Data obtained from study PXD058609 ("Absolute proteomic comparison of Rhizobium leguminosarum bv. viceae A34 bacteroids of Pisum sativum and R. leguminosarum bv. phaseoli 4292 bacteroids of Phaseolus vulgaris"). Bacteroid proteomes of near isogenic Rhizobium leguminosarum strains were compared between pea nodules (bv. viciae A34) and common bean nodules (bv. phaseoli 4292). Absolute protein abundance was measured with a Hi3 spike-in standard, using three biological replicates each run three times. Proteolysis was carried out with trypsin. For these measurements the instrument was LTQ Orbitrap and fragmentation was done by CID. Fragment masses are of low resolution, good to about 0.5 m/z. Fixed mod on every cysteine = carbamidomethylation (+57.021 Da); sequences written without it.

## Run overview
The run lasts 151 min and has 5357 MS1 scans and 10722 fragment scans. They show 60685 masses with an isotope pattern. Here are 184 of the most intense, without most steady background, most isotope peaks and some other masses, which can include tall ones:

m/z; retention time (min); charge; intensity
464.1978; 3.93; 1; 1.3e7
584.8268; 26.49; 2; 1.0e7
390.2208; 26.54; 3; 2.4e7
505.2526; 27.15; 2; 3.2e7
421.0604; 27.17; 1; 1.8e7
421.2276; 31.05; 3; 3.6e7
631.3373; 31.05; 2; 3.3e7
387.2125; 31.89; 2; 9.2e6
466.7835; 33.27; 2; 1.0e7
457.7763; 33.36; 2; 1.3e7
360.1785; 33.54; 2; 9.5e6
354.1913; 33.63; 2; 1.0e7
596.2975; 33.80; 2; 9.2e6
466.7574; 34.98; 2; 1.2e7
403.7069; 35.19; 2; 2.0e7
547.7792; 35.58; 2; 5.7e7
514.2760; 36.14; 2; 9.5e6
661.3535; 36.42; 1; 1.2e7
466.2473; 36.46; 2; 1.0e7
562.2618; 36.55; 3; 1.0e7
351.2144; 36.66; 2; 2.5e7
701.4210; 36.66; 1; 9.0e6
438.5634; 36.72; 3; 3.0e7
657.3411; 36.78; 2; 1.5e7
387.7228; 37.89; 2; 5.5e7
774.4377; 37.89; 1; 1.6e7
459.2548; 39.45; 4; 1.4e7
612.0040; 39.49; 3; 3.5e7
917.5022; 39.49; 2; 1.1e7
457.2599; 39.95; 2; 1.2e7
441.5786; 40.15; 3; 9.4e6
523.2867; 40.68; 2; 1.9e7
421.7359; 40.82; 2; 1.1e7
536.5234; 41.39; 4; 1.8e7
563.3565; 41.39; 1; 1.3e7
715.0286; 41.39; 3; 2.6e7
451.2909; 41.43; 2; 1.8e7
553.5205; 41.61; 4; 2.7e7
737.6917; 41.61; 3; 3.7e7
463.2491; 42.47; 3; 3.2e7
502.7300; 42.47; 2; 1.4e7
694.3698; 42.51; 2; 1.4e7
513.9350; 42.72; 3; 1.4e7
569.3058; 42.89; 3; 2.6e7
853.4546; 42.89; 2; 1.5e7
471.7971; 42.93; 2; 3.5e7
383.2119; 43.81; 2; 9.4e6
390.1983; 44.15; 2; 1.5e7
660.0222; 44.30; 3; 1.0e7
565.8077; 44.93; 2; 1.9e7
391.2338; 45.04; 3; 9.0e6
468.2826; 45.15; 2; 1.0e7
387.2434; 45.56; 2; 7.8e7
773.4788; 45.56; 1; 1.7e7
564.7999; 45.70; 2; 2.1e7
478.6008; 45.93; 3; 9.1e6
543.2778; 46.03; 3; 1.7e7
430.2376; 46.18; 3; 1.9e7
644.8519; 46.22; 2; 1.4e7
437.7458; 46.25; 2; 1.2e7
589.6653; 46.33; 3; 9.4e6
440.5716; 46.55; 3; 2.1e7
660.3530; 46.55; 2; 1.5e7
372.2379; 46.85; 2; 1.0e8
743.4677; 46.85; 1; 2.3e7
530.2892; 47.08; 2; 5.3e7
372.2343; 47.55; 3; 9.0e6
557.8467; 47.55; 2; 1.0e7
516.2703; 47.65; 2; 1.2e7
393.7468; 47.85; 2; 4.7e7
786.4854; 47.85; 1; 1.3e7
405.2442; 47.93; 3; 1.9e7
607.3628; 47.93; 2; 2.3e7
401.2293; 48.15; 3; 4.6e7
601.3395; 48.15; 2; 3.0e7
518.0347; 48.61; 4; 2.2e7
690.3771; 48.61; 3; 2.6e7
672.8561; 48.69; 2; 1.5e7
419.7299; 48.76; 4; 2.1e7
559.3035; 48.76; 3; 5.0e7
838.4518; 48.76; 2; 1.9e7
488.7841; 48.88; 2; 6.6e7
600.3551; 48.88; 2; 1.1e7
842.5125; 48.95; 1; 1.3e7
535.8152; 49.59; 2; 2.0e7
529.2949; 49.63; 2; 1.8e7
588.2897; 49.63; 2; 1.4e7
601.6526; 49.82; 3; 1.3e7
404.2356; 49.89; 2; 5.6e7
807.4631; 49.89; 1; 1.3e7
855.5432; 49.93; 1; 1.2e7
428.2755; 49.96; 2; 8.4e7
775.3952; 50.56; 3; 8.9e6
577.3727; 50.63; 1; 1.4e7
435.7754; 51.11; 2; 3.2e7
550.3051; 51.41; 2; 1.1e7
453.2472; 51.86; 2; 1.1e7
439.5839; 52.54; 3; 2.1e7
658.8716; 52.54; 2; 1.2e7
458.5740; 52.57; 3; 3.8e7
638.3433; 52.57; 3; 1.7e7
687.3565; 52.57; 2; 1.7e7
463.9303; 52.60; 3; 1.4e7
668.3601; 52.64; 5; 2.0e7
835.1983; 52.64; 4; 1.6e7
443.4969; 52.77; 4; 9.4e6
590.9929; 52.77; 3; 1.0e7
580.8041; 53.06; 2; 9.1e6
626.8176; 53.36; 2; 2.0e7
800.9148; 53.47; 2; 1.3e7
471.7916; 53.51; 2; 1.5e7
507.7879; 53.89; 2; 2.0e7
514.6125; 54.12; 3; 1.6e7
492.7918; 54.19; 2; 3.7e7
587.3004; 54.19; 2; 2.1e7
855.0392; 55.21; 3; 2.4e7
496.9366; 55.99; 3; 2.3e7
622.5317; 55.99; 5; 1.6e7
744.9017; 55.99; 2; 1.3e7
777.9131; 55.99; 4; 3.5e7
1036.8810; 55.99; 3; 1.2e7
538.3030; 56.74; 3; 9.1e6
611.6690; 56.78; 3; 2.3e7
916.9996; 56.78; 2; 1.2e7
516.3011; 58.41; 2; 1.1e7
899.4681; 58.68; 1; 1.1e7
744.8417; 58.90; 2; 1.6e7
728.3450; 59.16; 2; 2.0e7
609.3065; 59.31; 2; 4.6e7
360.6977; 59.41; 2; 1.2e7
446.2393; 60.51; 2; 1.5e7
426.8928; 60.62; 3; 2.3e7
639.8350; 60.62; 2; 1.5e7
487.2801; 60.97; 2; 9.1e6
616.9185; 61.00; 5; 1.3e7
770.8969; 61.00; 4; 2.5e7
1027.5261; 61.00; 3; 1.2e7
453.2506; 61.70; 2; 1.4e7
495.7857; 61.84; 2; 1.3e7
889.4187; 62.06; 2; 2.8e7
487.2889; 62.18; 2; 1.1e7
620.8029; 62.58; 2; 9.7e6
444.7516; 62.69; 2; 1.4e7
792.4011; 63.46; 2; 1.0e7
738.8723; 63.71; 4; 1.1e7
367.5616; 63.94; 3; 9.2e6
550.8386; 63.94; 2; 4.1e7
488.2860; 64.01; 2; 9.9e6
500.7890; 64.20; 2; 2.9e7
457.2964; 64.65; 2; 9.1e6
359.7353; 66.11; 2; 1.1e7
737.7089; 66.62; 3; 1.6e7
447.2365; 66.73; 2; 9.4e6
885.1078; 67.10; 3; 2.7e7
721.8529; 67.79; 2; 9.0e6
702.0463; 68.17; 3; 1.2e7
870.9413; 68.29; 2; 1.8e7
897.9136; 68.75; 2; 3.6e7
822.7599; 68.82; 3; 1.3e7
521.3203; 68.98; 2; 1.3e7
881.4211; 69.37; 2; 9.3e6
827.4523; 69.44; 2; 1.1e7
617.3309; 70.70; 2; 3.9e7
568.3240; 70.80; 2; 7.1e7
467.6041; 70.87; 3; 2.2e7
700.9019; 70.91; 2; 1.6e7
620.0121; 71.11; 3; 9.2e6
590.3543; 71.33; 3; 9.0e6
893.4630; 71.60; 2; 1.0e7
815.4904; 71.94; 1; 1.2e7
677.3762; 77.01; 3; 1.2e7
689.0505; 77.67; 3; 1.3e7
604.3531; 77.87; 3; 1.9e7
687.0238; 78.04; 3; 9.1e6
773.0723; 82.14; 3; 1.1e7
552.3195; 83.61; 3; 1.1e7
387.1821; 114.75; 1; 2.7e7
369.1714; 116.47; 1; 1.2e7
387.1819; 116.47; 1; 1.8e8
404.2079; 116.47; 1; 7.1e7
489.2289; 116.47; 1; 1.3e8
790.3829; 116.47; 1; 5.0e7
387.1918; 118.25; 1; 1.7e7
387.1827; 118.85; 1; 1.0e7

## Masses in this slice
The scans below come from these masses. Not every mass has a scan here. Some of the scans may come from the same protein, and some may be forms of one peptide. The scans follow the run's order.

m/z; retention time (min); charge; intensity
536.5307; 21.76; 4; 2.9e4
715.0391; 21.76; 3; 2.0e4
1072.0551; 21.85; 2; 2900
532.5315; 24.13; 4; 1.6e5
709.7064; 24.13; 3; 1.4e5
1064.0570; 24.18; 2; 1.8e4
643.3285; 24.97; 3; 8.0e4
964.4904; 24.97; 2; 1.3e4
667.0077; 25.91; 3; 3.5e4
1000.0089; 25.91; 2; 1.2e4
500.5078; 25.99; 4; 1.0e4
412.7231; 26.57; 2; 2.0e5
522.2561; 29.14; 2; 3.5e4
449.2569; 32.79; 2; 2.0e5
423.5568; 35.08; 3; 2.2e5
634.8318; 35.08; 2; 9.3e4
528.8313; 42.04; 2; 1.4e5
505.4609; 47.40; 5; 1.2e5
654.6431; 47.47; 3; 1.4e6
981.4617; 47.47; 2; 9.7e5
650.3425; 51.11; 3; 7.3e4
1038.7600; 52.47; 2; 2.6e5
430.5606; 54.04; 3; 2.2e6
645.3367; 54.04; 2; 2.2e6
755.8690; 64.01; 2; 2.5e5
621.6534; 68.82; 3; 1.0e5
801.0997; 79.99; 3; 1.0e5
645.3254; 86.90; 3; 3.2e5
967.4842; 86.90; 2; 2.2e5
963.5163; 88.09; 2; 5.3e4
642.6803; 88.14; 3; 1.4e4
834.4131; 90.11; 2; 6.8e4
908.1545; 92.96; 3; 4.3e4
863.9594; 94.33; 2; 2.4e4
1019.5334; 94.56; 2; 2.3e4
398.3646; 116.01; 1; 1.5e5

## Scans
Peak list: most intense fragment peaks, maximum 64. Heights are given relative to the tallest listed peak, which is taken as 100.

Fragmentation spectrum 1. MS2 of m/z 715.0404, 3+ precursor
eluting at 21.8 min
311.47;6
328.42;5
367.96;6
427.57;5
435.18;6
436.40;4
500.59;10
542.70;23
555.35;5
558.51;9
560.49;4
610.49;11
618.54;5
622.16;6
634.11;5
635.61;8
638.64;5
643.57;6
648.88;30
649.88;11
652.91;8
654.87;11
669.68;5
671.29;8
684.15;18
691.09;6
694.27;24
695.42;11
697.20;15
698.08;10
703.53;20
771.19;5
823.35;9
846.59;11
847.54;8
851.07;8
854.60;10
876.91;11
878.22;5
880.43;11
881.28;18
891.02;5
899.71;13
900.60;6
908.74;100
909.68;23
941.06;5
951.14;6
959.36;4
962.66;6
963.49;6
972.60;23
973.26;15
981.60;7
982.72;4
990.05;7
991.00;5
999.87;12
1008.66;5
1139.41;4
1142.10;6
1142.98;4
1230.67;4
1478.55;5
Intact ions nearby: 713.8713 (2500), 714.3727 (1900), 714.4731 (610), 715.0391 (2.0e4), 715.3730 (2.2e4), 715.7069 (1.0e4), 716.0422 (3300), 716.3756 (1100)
Annotated peaks:
ion	m/z
y18++	908.74
y19+++	648.88
y19++	972.60
y18-H2O++	899.71
y9	880.43
y8	823.35
y17-H2O++	851.07
b20-H2O++	990.05
y10	981.60
b5-NH3	555.35
b3	328.42
y10 iso1	982.72
Candidate: AKKPM(ox)ATDTTTTGSTTTGTKK (confidence 90%)
Protein: Homeobox protein YbgS (DLJ82_5842, A0A2Z4YTB7)

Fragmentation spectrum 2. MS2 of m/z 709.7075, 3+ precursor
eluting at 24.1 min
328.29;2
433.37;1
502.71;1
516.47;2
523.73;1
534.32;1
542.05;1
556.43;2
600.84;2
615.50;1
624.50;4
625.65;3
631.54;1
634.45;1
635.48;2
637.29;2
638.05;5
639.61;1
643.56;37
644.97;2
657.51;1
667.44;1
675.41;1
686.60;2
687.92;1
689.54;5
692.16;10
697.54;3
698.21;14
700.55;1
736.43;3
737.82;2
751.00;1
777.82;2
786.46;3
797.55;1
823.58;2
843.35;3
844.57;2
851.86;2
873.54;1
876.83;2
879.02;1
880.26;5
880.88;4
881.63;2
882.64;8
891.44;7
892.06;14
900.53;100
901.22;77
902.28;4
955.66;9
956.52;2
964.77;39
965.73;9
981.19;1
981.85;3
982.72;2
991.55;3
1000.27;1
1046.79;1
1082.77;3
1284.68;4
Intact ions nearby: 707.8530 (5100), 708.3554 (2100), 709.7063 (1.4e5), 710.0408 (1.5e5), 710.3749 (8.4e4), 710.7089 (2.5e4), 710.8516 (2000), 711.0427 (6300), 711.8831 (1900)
Against scan 1, this peptide measures about 16.00 Da lighter. Recurring here: scan 1's y8. Moved by the same mass, divided by the ion's charge: that scan's y18++ to 900.53, y19++ to 964.77.
Annotated peaks:
ion	m/z
y18++	900.53
y19++	964.77
y14-NH3++	692.16
y19-H2O++	955.66
y18-H2O++	891.44
y13	1284.68
b12++	624.50
y7	736.43
b8	843.35
y11	1082.77
y16++	786.46
y8	823.58
y17++	851.86
Candidate: AKKPMATDTTTTGSTTTGTKK (confidence 99%)
Protein: Homeobox protein YbgS (DLJ82_5842, A0A2Z4YTB7)

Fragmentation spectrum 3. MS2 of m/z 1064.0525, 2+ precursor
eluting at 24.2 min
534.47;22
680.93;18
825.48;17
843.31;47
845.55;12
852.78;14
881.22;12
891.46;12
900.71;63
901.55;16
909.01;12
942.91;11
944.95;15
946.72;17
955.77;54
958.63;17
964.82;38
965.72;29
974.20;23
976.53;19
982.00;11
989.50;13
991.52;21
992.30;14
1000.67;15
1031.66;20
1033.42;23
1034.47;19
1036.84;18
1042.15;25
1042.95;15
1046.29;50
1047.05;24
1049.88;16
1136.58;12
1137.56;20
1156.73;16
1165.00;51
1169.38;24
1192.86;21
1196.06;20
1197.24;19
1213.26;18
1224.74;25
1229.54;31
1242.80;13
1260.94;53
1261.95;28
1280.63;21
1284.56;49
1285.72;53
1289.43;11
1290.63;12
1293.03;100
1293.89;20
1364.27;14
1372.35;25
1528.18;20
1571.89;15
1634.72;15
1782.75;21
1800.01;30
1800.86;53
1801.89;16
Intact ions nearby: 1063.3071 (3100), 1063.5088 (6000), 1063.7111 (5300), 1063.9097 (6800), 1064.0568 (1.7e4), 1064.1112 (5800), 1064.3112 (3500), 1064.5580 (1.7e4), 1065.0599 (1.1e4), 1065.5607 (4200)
Same neutral mass as scan 2, in a different charge state and at about the same time. The peaks in common include scan 2's b8, y13, y18++ and y19++.
Annotated peaks:
ion	m/z
y18++	900.71
y13	1284.56
b8	843.31
y19++	964.82
b12-H2O	1229.54
y18	1800.01
y5	534.47
b8-H2O	825.48
y16	1571.89
Candidate: AKKPMATDTTTTGSTTTGTKK (confidence 90%)
Protein: Homeobox protein YbgS (DLJ82_5842, A0A2Z4YTB7)

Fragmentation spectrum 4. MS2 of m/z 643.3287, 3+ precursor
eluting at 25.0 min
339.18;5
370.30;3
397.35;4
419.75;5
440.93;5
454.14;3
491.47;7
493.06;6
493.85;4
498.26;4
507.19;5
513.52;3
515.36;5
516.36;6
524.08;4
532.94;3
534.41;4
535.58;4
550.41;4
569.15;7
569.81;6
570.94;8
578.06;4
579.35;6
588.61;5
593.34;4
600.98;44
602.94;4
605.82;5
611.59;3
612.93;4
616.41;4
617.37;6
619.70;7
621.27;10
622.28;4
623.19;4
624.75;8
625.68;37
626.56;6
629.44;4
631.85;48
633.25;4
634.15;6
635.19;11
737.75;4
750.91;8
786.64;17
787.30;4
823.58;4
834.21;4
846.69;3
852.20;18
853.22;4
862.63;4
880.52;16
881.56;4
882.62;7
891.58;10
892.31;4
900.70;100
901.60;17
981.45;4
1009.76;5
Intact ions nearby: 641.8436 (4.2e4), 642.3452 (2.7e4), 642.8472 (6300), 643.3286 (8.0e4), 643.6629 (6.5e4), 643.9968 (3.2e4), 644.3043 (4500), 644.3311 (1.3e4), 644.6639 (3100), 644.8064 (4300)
Against scan 2, the neutral mass is about 199.14 Da lighter. The peaks in common include scan 2's y8, y16++, y17++ and y18++.
Annotated peaks:
ion	m/z
y18++	900.70
y18+++	600.98
y17++	852.20
y16++	786.64
y9	880.52
y6	635.19
b18++ or y18-H2O++	891.58
y15++	750.91
y6-H2O	617.37
y8	823.58
y10	981.45
y9 iso1	881.56
y5	534.41
Candidate: KPMATDTTTTGSTTTGTKK (confidence 99%)
Protein: Homeobox protein YbgS (DLJ82_5842, A0A2Z4YTB7)

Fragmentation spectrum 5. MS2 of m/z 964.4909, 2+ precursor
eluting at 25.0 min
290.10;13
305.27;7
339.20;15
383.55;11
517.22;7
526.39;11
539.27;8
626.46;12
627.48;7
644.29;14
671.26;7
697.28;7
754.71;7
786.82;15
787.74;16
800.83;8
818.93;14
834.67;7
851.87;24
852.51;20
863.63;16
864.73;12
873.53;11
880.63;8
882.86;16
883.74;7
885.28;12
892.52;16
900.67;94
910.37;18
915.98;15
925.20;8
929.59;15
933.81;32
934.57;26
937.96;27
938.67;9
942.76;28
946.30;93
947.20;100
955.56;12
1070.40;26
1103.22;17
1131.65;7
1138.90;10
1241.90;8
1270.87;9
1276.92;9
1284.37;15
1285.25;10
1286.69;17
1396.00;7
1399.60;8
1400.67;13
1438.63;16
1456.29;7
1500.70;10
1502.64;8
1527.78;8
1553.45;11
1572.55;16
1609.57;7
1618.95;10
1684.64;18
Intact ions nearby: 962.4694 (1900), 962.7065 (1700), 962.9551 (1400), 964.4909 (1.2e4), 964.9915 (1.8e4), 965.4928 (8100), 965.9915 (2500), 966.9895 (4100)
Same neutral mass as scan 4, in a different charge state and at about the same time. Shared peaks include scan 4's y9, y17++ and y18++.
Annotated peaks:
ion	m/z
b9	947.20
y18++	900.67
y17++	851.87
b3-H2O	339.20
b6	644.29
b6-H2O	626.46
prec-H2O++	955.56
y15	1500.70
y14	1399.60
y9	880.63
y5-NH3	517.22
Candidate: KPMATDTTTTGSTTTGTKK (confidence 90%)
Protein: Homeobox protein YbgS (DLJ82_5842, A0A2Z4YTB7)

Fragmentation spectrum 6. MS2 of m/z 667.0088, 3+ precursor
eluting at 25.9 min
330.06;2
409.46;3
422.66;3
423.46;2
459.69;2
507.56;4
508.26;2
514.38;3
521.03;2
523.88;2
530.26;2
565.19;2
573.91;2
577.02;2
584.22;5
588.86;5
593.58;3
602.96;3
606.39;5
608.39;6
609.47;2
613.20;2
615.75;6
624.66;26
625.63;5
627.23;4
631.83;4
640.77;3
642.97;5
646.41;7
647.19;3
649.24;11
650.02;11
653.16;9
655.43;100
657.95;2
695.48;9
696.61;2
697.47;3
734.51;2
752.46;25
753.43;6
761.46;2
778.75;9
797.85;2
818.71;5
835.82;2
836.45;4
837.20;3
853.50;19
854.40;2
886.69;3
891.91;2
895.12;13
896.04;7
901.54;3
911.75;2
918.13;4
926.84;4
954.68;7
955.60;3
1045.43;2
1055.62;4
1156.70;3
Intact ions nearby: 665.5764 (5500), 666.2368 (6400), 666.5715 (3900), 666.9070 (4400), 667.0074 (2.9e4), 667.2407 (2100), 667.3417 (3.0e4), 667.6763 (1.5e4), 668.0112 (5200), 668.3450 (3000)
Compared with scan 2, the neutral mass is about 128.10 Da lighter. The peaks in common include that scan's b12++. Moved by the same mass: that scan's y7 to 608.39 (y6 here), y8 to 695.48 (y7 here), y11 to 954.68 (y10 here), y13 to 1156.70 (y12 here).
Annotated peaks:
ion	m/z
b12++	624.66
y8	752.46
y9	853.50
b13++	653.16
y7	695.48
y10	954.68
y6	608.39
y8 iso1	753.43
y11	1055.62
y12	1156.70
y10 iso1	955.60
y9 iso1	854.40
b11++	573.91
y8-H2O	734.51
Candidate: AKKPMATDTTTTGSTTTGTK (confidence 99%)
Protein: Homeobox protein YbgS (DLJ82_5842, A0A2Z4YTB7)

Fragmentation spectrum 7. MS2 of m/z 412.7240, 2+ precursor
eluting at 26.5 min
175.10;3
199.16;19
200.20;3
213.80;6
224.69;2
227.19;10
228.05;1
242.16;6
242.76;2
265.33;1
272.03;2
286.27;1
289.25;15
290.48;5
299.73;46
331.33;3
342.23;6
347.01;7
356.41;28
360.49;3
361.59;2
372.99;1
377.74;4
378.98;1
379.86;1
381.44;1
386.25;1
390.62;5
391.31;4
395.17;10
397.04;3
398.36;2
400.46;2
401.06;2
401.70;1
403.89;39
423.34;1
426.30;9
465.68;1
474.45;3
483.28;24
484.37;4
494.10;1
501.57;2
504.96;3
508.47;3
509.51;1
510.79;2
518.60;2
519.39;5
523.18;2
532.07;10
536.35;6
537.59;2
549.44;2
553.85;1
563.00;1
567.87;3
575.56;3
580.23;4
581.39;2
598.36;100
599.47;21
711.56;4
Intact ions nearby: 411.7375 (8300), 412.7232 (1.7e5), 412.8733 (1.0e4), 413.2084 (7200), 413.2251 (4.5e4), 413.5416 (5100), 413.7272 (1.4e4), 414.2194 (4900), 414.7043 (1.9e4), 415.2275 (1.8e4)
Annotated peaks:
ion	m/z
y6	598.36
y6++	299.73
prec-H2O++	403.89
y7++	356.41
y5	483.28
y6 iso1	599.47
a2	199.16
y3	289.25
b2	227.19
y4	426.30
y5++	242.16
b5	536.35
b3	342.23
y4++	213.80
y7	711.56
y5 iso1	484.37
y6-H2O	580.23
y1	175.10
y6-H2O iso1	581.39
Candidate: LLDGHGGR (confidence 95%)
Protein: Sugar phosphate isomerase (A4A59_11755, A0A154IN97)

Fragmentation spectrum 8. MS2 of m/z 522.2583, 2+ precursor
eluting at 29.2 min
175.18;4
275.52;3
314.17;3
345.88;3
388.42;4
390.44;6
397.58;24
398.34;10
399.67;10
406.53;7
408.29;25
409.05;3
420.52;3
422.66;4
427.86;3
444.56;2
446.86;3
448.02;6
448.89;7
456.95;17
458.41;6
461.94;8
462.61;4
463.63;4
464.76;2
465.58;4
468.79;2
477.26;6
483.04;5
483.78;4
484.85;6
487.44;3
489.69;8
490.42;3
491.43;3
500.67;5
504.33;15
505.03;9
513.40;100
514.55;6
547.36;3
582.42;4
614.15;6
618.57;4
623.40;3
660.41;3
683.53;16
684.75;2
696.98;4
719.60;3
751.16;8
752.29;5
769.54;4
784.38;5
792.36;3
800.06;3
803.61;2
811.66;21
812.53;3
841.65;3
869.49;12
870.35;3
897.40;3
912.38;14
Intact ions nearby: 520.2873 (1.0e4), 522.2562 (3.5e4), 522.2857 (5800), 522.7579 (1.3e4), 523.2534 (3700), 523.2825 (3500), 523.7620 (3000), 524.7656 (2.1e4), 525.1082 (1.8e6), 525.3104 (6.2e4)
Annotated peaks:
ion	m/z
prec-H2O++	513.40
y6	811.66
y7++	456.95
y5	683.53
y7	912.38
a7	869.49
b6-H2O	751.16
y4	582.42
b7	897.40
y6 iso1	812.53
Candidate: MTQTCFKK (confidence 80%)
Protein: Mitochondrial import inner membrane translocase subunit (PHAVU_008G288300g, V7B9H3, Phaseolus vulgaris), if the peptide is right

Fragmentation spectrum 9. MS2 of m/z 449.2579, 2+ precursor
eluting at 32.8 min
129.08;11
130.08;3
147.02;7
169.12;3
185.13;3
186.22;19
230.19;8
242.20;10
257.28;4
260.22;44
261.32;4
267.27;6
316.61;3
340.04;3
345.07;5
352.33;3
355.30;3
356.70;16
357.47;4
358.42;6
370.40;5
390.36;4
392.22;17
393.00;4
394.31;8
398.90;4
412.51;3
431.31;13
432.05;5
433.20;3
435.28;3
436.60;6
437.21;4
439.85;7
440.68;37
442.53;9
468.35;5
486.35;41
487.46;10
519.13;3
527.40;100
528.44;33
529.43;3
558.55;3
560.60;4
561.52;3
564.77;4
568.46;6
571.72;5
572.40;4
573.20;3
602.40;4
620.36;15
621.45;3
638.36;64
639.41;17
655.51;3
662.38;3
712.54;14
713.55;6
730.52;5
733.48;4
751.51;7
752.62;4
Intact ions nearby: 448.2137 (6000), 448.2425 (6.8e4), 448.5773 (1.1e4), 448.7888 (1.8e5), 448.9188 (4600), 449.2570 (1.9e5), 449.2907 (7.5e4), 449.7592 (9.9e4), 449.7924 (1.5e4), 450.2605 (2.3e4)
Annotated peaks: no ion series assigned
Candidate: unidentified

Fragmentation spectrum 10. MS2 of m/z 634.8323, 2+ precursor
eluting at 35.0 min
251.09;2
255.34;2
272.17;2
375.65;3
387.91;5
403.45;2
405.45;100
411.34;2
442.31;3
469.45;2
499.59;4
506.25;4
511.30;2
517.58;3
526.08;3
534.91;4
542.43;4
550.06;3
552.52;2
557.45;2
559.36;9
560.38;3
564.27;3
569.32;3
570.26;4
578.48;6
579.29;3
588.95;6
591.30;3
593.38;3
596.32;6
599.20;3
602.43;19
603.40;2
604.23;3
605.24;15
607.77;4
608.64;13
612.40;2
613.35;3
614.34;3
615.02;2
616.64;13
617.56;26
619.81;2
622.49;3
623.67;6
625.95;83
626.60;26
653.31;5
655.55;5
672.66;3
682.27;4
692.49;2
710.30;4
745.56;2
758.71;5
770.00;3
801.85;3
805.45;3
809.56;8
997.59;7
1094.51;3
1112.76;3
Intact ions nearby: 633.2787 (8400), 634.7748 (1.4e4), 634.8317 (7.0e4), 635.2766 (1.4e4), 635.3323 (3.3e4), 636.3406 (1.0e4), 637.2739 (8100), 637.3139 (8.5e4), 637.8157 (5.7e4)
Annotated peaks:
ion	m/z
y6++	405.45
prec-H2O++	625.95
y4	559.36
y6	809.56
b9	997.59
b7	710.30
y4-NH3	542.43
y4 iso1	560.38
b10	1094.51
b5-H2O	442.31
y3-NH3	411.34
b7-H2O	692.49
y2	272.17
Candidate: LSGSDHIMRPR (confidence 90%)

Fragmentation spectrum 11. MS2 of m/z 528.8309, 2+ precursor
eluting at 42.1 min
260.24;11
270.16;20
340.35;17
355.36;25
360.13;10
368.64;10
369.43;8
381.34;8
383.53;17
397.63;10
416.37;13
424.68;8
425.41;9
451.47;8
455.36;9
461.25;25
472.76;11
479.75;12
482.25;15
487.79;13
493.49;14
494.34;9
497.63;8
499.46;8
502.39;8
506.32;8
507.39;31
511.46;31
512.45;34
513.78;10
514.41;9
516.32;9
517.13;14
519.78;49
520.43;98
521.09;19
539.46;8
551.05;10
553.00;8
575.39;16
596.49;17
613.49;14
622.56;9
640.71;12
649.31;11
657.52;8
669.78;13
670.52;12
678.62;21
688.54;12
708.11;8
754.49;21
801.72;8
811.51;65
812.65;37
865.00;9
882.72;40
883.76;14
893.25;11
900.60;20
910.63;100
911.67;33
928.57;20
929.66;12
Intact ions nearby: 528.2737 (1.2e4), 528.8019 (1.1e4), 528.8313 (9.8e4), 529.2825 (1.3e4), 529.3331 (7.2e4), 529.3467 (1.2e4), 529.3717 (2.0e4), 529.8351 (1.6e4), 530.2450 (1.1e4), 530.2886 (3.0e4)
Annotated peaks:
ion	m/z
b9	910.63
b8	811.51
prec-H2O++	519.78
b8 iso1	812.65
b9 iso1	911.67
y5	461.25
b7	754.49
y9	900.60
b5	596.49
y6	575.39
b4	482.25
y7	688.54
y4	360.13
Candidate: RVLLNTGGVK (confidence 99%)
Protein: Nitrogenase iron-molybdenum cofactor biosynthesis protein NifE (A4U53_29255, A0A179BHR4)

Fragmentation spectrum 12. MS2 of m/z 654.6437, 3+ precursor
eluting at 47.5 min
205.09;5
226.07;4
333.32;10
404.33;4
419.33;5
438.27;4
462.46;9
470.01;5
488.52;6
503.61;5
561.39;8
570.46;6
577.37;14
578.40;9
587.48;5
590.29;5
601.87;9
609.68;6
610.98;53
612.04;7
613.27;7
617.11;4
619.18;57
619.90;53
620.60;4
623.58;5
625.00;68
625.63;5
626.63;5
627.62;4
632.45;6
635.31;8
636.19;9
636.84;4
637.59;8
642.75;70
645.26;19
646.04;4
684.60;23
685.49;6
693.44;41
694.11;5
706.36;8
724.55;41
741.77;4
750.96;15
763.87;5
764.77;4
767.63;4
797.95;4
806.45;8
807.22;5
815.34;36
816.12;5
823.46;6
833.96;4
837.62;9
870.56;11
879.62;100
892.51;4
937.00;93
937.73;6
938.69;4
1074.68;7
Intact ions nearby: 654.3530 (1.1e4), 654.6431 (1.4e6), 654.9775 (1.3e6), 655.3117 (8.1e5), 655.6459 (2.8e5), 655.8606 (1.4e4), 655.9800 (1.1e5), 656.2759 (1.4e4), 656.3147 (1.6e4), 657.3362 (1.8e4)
Annotated peaks:
ion	m/z
b17++	879.62
b18++	937.00
b13++	619.90
b13-H2O++ or y17-H2O+++	610.98
y6	724.55
b14++	693.44
b16++	815.34
b14-H2O++	684.60
b15++	750.96
y5	577.37
b17-H2O++	870.56
y3	333.32
y4	462.46
b9	837.62
b7	637.59
b12++	570.46
y7	823.46
b10++	470.01
Candidate: GGPKPAEAETNSVFDEKDA (confidence 99%)
Protein: Protein GrpE (grpE, A0A179BZI4)

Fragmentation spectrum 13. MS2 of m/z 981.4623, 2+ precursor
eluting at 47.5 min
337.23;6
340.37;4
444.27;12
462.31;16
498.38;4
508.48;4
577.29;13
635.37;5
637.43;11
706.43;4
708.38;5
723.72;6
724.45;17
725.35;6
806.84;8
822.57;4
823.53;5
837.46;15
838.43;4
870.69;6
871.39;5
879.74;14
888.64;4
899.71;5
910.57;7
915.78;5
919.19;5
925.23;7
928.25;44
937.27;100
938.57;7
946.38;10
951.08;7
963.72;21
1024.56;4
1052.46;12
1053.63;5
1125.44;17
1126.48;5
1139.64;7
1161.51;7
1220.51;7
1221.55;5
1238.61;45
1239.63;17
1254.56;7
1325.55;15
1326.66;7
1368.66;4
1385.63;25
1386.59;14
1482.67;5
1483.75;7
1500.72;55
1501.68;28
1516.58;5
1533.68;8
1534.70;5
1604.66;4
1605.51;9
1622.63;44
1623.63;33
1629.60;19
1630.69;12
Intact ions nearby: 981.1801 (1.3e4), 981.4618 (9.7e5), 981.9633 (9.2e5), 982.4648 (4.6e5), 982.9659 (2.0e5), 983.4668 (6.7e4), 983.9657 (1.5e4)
The same neutral mass as scan 12, at another charge and at about the same time. Recurring here: scan 12's b7, b9, b17++, b18++, y4, y5, y6 and y7.
Annotated peaks:
ion	m/z
b18++	937.27
b15	1500.72
b13	1238.61
y15	1622.63
y15 iso1	1623.63
b15 iso1	1501.68
b14	1385.63
b16	1629.60
y10	1125.44
b13 iso1	1239.63
y6	724.45
y4	462.31
b9	837.46
y12	1325.55
b14 iso1	1386.59
b17++	879.74
y5	577.29
y4-H2O	444.27
b11	1052.46
b16 iso1	1630.69
b7	637.43
b12	1139.64
b10	938.57
b15-NH3	1483.75
y12 iso1	1326.66
y11	1254.56
b13-H2O	1220.51
y6 iso1	725.35
b11 iso1	1053.63
y10 iso1	1126.48
y7	823.53
b8	708.38
b15-H2O	1482.67
b9 iso1	838.43
b14-NH3	1368.66
y15-H2O	1604.66
y6-H2O	706.43
Candidate: GGPKPAEAETNSVFDEKDA (confidence 99%)
Protein: Protein GrpE (grpE, A0A179BZI4)

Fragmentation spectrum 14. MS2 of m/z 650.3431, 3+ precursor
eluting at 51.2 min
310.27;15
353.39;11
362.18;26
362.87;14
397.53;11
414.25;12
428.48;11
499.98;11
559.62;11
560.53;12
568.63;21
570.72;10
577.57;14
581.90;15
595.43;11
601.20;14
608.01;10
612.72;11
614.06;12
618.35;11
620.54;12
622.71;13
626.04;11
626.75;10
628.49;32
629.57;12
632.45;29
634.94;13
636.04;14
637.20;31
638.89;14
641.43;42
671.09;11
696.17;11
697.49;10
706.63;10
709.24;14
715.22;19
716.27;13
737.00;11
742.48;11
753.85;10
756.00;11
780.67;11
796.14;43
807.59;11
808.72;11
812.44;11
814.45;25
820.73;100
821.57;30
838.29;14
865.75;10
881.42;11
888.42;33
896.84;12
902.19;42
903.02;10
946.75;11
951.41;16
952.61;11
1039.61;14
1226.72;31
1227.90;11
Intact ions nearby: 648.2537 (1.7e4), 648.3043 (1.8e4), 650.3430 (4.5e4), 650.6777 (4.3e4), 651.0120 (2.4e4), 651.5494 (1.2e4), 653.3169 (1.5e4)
Annotated peaks:
ion	m/z
b15++	820.73
b16++	902.19
b12	1226.72
b8	814.45
b7	715.22
y7	951.41
y2	310.27
y6	838.29
b12++ or b6	614.06
y16++	896.84
b14++	756.00
b12 iso1	1227.90
b10++	499.98
y4	595.43
Candidate: RAAEGETVLALDQREYK (confidence 99%)
Protein: Phenylalanine--tRNA ligase beta subunit (pheT, A0A2Z4YK95)

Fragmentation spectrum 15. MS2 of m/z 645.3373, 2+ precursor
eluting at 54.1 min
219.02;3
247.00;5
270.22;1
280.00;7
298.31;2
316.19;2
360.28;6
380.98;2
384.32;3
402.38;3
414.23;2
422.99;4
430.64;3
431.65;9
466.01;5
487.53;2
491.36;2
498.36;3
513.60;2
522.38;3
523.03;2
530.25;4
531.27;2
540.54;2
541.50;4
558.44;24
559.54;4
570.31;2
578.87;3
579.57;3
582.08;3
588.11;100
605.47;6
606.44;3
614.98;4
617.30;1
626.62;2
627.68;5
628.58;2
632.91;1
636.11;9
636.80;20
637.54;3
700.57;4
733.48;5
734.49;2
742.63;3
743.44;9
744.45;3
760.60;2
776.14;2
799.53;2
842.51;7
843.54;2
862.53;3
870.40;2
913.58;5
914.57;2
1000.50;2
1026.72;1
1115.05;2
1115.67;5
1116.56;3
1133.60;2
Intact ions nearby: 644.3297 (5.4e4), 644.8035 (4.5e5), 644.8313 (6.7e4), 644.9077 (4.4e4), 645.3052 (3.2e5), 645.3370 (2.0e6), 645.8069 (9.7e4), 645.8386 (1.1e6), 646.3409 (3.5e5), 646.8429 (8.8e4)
Annotated peaks:
ion	m/z
y10++	588.11
y4	558.44
y6-NH3	743.44
prec-H2O++	636.11
y7-NH3	842.51
b3	360.28
y8++	466.01
y8-NH3	913.58
b10	1115.67
y4-NH3	541.50
b5	530.25
y4 iso1	559.54
y6-NH3 iso1	744.45
b10 iso1	1116.56
y6-H2O	742.63
y7-NH3 iso1	843.54
y8-NH3 iso1	914.57
b5 iso1	531.27
Candidate: DMLAVSDNLRR (confidence 99%)
Protein: Protein GrpE (grpE, A0A179BZI4)

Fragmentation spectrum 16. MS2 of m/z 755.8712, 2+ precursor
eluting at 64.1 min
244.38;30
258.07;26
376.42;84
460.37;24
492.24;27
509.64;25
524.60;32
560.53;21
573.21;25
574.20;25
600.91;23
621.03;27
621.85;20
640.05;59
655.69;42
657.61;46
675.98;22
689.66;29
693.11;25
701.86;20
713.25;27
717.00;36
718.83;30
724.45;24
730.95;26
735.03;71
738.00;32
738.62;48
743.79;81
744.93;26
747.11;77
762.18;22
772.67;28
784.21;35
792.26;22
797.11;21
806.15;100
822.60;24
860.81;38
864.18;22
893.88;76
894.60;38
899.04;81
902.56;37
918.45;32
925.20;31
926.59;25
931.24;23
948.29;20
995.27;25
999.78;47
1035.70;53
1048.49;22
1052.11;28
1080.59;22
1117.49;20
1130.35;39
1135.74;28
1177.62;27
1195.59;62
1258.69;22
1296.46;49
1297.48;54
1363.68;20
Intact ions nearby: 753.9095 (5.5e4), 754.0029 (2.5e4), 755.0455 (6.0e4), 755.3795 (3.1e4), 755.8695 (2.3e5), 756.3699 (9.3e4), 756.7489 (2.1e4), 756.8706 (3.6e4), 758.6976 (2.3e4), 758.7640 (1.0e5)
Annotated peaks:
ion	m/z
y3	376.42
prec-H2O++	747.11
y10	1195.59
y11	1296.46
y6	689.66
b10	1135.74
y10-H2O	1177.62
b7	822.60
y9	1080.59
y5 or b5	560.53
b10-H2O	1117.49
Candidate: TLTDEDFEALTQK (confidence 98%)
Protein: Phenylalanine--tRNA ligase beta subunit (pheT, A0A2Z4YK95)

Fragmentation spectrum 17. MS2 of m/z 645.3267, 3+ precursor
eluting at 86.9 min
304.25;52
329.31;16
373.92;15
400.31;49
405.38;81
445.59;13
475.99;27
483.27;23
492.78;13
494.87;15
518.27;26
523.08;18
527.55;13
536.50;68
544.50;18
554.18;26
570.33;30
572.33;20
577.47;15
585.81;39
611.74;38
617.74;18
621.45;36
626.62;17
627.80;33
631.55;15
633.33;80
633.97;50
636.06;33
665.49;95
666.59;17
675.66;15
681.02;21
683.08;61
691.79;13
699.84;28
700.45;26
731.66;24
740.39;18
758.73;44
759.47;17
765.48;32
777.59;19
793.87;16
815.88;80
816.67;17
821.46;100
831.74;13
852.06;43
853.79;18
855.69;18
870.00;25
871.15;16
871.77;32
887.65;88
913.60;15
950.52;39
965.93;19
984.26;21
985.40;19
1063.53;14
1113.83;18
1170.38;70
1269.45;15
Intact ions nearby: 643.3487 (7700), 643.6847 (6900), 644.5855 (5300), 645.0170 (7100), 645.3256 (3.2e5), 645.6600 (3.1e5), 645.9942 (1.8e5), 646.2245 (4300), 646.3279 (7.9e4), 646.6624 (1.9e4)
Annotated peaks:
ion	m/z
y7	821.46
y5	665.49
y3	405.38
b17++	815.88
y4	536.50
y12++	683.08
y2	304.25
b5	400.31
b13++	585.81
y8	950.52
b16++	765.48
b18-H2O++ or b10	871.77
b7	570.33
b15++	699.84
y8++	475.99
y4-H2O	518.27
b12	1113.83
b14-H2O++	626.62
y5 iso1	666.59
b4	329.31
y9	1063.53
b11++	492.78
Candidate: AAADAGLSTLIEGVEMTER (confidence 99%)
Protein: Protein GrpE (grpE, A0A179BZI4)

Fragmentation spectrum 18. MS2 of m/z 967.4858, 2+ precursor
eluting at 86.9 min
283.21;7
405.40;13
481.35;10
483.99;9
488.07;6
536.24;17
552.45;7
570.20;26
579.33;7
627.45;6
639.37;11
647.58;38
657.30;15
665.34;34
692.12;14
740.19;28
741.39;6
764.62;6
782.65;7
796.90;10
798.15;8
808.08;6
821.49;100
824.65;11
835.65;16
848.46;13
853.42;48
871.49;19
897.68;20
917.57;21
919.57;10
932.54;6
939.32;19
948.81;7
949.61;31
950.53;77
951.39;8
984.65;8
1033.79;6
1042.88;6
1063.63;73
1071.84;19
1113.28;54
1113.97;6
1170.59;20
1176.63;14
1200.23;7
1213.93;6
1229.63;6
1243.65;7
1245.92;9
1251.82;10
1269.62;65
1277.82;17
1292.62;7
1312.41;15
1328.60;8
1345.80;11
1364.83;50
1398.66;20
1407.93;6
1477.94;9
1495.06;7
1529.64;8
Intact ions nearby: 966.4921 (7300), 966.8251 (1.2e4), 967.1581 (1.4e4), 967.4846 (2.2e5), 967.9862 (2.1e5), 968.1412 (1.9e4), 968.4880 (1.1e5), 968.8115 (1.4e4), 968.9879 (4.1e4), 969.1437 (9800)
The same neutral mass as scan 17, at another charge and at about the same time. Recurring here: that scan's b7, y3, y4, y5, y7, y8 and y9.
Annotated peaks:
ion	m/z
y7	821.49
y8	950.53
y9	1063.63
b14	1269.62
y12	1364.83
b10-H2O	853.42
y5	665.34
b7	570.20
b15	1398.66
b13	1170.59
b10	871.49
y11	1277.82
y4	536.24
b8	657.30
y10	1176.63
y3	405.40
b8-H2O or y11++	639.37
b14-H2O	1251.82
y13	1477.94
b16	1529.64
b11	984.65
y8 iso1	951.39
b7-H2O	552.45
y6	764.62
Candidate: AAADAGLSTLIEGVEMTER (confidence 99%)
Protein: Protein GrpE (grpE, A0A179BZI4)

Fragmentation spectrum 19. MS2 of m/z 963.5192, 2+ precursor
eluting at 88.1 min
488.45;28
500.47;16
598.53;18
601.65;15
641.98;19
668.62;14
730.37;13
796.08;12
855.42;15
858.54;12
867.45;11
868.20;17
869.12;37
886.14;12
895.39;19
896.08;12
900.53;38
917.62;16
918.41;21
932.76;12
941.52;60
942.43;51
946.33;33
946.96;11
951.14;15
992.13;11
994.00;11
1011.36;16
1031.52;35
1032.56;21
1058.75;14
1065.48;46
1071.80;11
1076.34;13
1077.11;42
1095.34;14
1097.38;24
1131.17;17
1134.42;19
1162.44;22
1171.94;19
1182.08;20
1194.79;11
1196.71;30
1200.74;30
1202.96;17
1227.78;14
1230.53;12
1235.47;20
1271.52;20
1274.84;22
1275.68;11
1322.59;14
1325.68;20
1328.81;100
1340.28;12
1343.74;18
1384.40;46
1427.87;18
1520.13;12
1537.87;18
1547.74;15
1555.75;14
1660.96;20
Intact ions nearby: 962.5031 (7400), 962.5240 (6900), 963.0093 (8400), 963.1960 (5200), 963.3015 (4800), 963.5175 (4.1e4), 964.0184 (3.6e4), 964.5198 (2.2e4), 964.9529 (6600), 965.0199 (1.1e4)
Annotated peaks:
ion	m/z
y13	1328.81
b13	1196.71
y11	1200.74
y5	488.45
y12	1271.52
b14	1325.68
y14	1427.87
b16	1537.87
b7	598.53
b10	855.42
y7	730.37
y10	1071.80
Candidate: AAGADIVGAEELVEIVQGGK (confidence 99%)
Protein: Large ribosomal subunit protein uL1 (rplA, A0A3S3WDT2)

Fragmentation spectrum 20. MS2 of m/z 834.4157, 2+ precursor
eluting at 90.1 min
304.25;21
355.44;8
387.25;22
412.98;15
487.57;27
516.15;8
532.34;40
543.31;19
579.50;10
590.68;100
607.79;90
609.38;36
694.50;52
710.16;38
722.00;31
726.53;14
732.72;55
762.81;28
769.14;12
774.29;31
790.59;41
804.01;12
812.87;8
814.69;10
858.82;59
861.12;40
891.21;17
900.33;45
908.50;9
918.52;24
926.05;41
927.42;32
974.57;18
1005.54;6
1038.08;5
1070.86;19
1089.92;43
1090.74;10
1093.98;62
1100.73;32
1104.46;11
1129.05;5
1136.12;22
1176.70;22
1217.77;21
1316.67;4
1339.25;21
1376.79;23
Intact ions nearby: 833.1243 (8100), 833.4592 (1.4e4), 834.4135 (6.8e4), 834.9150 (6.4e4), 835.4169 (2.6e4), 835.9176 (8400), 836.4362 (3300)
Annotated peaks:
ion	m/z
y6	732.72
b7	694.50
y9	1089.92
y4	532.34
y13++	762.81
b9-H2O	918.52
y12	1376.79
y10	1176.70
b12-H2O	1217.77
y2	304.25
y8	974.57
b6	579.50
y9 iso1	1090.74
a9	908.50
b10-H2O	1005.54
Candidate: SGFSLSDLESIVEER (confidence 98%)
Protein: Phosphoribosyl-ATP pyrophosphatase (hisE, A0A4Q8Y433)

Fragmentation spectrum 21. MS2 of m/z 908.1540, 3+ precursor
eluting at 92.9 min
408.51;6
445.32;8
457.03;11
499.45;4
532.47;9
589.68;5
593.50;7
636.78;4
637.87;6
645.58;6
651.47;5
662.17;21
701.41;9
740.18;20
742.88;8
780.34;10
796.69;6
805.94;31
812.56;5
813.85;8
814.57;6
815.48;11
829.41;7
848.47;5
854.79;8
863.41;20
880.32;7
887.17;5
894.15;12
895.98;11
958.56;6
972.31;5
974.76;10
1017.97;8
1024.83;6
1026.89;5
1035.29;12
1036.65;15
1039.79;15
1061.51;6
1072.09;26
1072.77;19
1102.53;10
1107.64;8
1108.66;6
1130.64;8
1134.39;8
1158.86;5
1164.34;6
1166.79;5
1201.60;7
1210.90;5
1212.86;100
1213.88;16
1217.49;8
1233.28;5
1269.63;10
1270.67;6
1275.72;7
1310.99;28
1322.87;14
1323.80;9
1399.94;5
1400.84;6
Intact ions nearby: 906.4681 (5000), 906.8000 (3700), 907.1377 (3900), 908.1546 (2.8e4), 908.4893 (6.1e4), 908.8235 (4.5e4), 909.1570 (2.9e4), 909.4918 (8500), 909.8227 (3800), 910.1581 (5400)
Annotated peaks:
ion	m/z
y23++	1212.86
y15++	805.94
y20++	1072.09
y13++	662.17
y14++	740.18
y16++	863.41
y19++	1036.65
b20++	1039.79
y13	1322.87
y9++	457.03
y8	815.48
y24++	1269.63
b8	780.34
y5	532.47
y13 iso1	1323.80
y4	445.32
y21++	1107.64
b13	1400.84
y8++	408.51
y22++	1164.34
y6	645.58
b24++	1210.90
y18++	972.31
b7	651.47
Candidate: LANPIAAEMSDMRPSLLPGLLSAAQR (confidence 99%)
Protein: Phenylalanine--tRNA ligase beta subunit (pheT, A0A2Z4YK95)

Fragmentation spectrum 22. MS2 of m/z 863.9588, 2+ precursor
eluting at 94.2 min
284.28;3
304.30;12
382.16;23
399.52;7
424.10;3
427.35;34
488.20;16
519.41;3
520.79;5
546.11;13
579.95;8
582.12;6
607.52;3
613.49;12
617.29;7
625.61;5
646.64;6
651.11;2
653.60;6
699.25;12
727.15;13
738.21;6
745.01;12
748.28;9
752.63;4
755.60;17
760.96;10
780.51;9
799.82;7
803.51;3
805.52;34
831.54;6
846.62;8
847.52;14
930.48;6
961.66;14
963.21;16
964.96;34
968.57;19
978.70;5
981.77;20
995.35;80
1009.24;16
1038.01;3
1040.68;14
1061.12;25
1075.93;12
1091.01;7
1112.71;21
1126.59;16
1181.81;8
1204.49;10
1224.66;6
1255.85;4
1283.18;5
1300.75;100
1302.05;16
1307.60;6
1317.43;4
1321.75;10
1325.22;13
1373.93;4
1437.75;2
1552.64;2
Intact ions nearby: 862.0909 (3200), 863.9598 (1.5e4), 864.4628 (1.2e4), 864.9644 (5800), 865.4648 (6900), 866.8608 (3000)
Annotated peaks:
ion	m/z
y11	1300.75
b4	427.35
b9-H2O or y8	961.66
y7	847.52
y9++	546.11
y2	304.30
b11	1181.81
y5	617.29
y11++	651.11
Candidate: IAEIPLENVMAELER (confidence 99%)
Protein: Phosphoribosyl-ATP pyrophosphatase (hisE, A0A4Q8Y433)

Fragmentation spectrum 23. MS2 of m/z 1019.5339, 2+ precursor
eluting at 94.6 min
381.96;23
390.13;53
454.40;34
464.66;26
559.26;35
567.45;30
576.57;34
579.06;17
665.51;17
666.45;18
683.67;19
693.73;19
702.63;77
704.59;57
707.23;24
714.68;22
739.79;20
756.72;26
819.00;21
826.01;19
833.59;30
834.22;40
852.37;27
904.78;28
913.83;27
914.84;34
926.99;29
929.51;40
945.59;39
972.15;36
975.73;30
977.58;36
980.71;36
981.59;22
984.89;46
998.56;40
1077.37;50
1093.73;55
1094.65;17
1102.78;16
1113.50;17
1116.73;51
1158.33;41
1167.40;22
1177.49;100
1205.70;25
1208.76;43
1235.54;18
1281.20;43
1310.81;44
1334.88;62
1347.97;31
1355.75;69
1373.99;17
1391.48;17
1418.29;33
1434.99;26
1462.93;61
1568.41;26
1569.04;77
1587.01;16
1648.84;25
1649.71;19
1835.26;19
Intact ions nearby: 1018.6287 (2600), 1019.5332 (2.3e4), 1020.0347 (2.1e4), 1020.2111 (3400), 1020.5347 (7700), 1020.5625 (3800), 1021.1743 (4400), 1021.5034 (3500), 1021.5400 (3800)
Annotated peaks:
ion	m/z
y15	1569.04
y13	1355.75
b12	1334.88
b14	1462.93
y8	704.59
y11	1093.73
y4	390.13
y12	1208.76
b9	945.59
y10	980.71
y6	576.57
y9	833.59
b6-NH3	567.45
y18-H2O++	904.78
y18++	913.83
a14	1434.99
b11	1205.70
b16	1648.84
y10 iso1	981.59
b16 iso1	1649.71
b18	1835.26
b7	683.67
b7-NH3	666.45
b7-H2O	665.51
y11 iso1	1094.65
b13-H2O	1373.99
Candidate: LVTGVNVFDIFEGASVGEGK (confidence 95%)
Protein: Phenylalanine--tRNA ligase beta subunit (pheT, A0A2Z4YK95)

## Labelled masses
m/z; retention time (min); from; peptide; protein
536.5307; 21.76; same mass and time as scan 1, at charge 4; AKKPM(ox)ATDTTTTGSTTTGTKK; Homeobox protein YbgS (A0A2Z4YTB7)
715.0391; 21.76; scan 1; AKKPM(ox)ATDTTTTGSTTTGTKK; Homeobox protein YbgS (A0A2Z4YTB7)
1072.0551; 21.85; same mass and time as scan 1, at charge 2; AKKPM(ox)ATDTTTTGSTTTGTKK; Homeobox protein YbgS (A0A2Z4YTB7)
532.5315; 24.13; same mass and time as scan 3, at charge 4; AKKPMATDTTTTGSTTTGTKK; Homeobox protein YbgS (A0A2Z4YTB7)
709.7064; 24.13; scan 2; AKKPMATDTTTTGSTTTGTKK; Homeobox protein YbgS (A0A2Z4YTB7)
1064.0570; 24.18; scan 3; AKKPMATDTTTTGSTTTGTKK; Homeobox protein YbgS (A0A2Z4YTB7)
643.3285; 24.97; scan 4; KPMATDTTTTGSTTTGTKK; Homeobox protein YbgS (A0A2Z4YTB7)
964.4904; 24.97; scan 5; KPMATDTTTTGSTTTGTKK; Homeobox protein YbgS (A0A2Z4YTB7)
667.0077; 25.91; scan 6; AKKPMATDTTTTGSTTTGTK; Homeobox protein YbgS (A0A2Z4YTB7)
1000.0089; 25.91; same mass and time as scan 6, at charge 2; AKKPMATDTTTTGSTTTGTK; Homeobox protein YbgS (A0A2Z4YTB7)
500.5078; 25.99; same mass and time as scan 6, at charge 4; AKKPMATDTTTTGSTTTGTK; Homeobox protein YbgS (A0A2Z4YTB7)
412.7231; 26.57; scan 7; LLDGHGGR; Sugar phosphate isomerase (A0A154IN97)
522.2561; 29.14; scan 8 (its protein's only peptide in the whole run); MTQTCFKK (uncertain); Mitochondrial import inner membrane translocase subunit (V7B9H3), if the peptide is right (rests on one peptide)
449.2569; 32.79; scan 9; not assigned; -
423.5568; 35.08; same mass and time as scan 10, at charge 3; LSGSDHIMRPR; -
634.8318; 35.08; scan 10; LSGSDHIMRPR; -
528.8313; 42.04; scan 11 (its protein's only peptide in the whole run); RVLLNTGGVK; Nitrogenase iron-molybdenum cofactor biosynthesis protein NifE (A0A179BHR4) (rests on one peptide)
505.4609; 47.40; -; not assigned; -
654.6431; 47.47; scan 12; GGPKPAEAETNSVFDEKDA; grpE
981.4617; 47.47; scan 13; GGPKPAEAETNSVFDEKDA; grpE
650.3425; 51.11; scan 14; RAAEGETVLALDQREYK; pheT
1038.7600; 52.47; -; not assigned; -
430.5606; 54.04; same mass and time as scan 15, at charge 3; DMLAVSDNLRR; grpE
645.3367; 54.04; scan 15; DMLAVSDNLRR; grpE
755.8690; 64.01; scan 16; TLTDEDFEALTQK; pheT
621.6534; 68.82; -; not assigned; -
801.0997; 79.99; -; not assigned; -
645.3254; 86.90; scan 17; AAADAGLSTLIEGVEMTER; grpE
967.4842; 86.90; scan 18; AAADAGLSTLIEGVEMTER; grpE
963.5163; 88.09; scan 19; AAGADIVGAEELVEIVQGGK; rplA
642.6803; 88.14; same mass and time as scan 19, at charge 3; AAGADIVGAEELVEIVQGGK; rplA
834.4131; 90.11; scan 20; SGFSLSDLESIVEER; hisE
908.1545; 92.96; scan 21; LANPIAAEMSDMRPSLLPGLLSAAQR; pheT
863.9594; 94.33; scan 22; IAEIPLENVMAELER; hisE
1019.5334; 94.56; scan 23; LVTGVNVFDIFEGASVGEGK; pheT
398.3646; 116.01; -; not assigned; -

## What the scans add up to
- Scans 1, 2, 3, 4, 5 and 6: 3 peptides of Homeobox protein YbgS (DLJ82_5842, A0A2Z4YTB7). These scans cover residues 49-69 of its 106 residues.
- Scans 12, 13, 15, 17 and 18: 3 peptides of Protein GrpE (grpE, A0A179BZI4). These scans cover residues 86-96, 107-125 and 192-210 of its 210 residues.
- Scans 14, 16, 21 and 23: 4 peptides of Phenylalanine--tRNA ligase beta subunit (pheT, A0A2Z4YK95). These scans cover residues 281-297, 534-559, 746-765 and 780-792 of its 807 residues.
- Scans 20 and 22: 2 peptides of Phosphoribosyl-ATP pyrophosphatase (hisE, A0A4Q8Y433). These scans cover residues 2-16 and 77-91 of its 107 residues.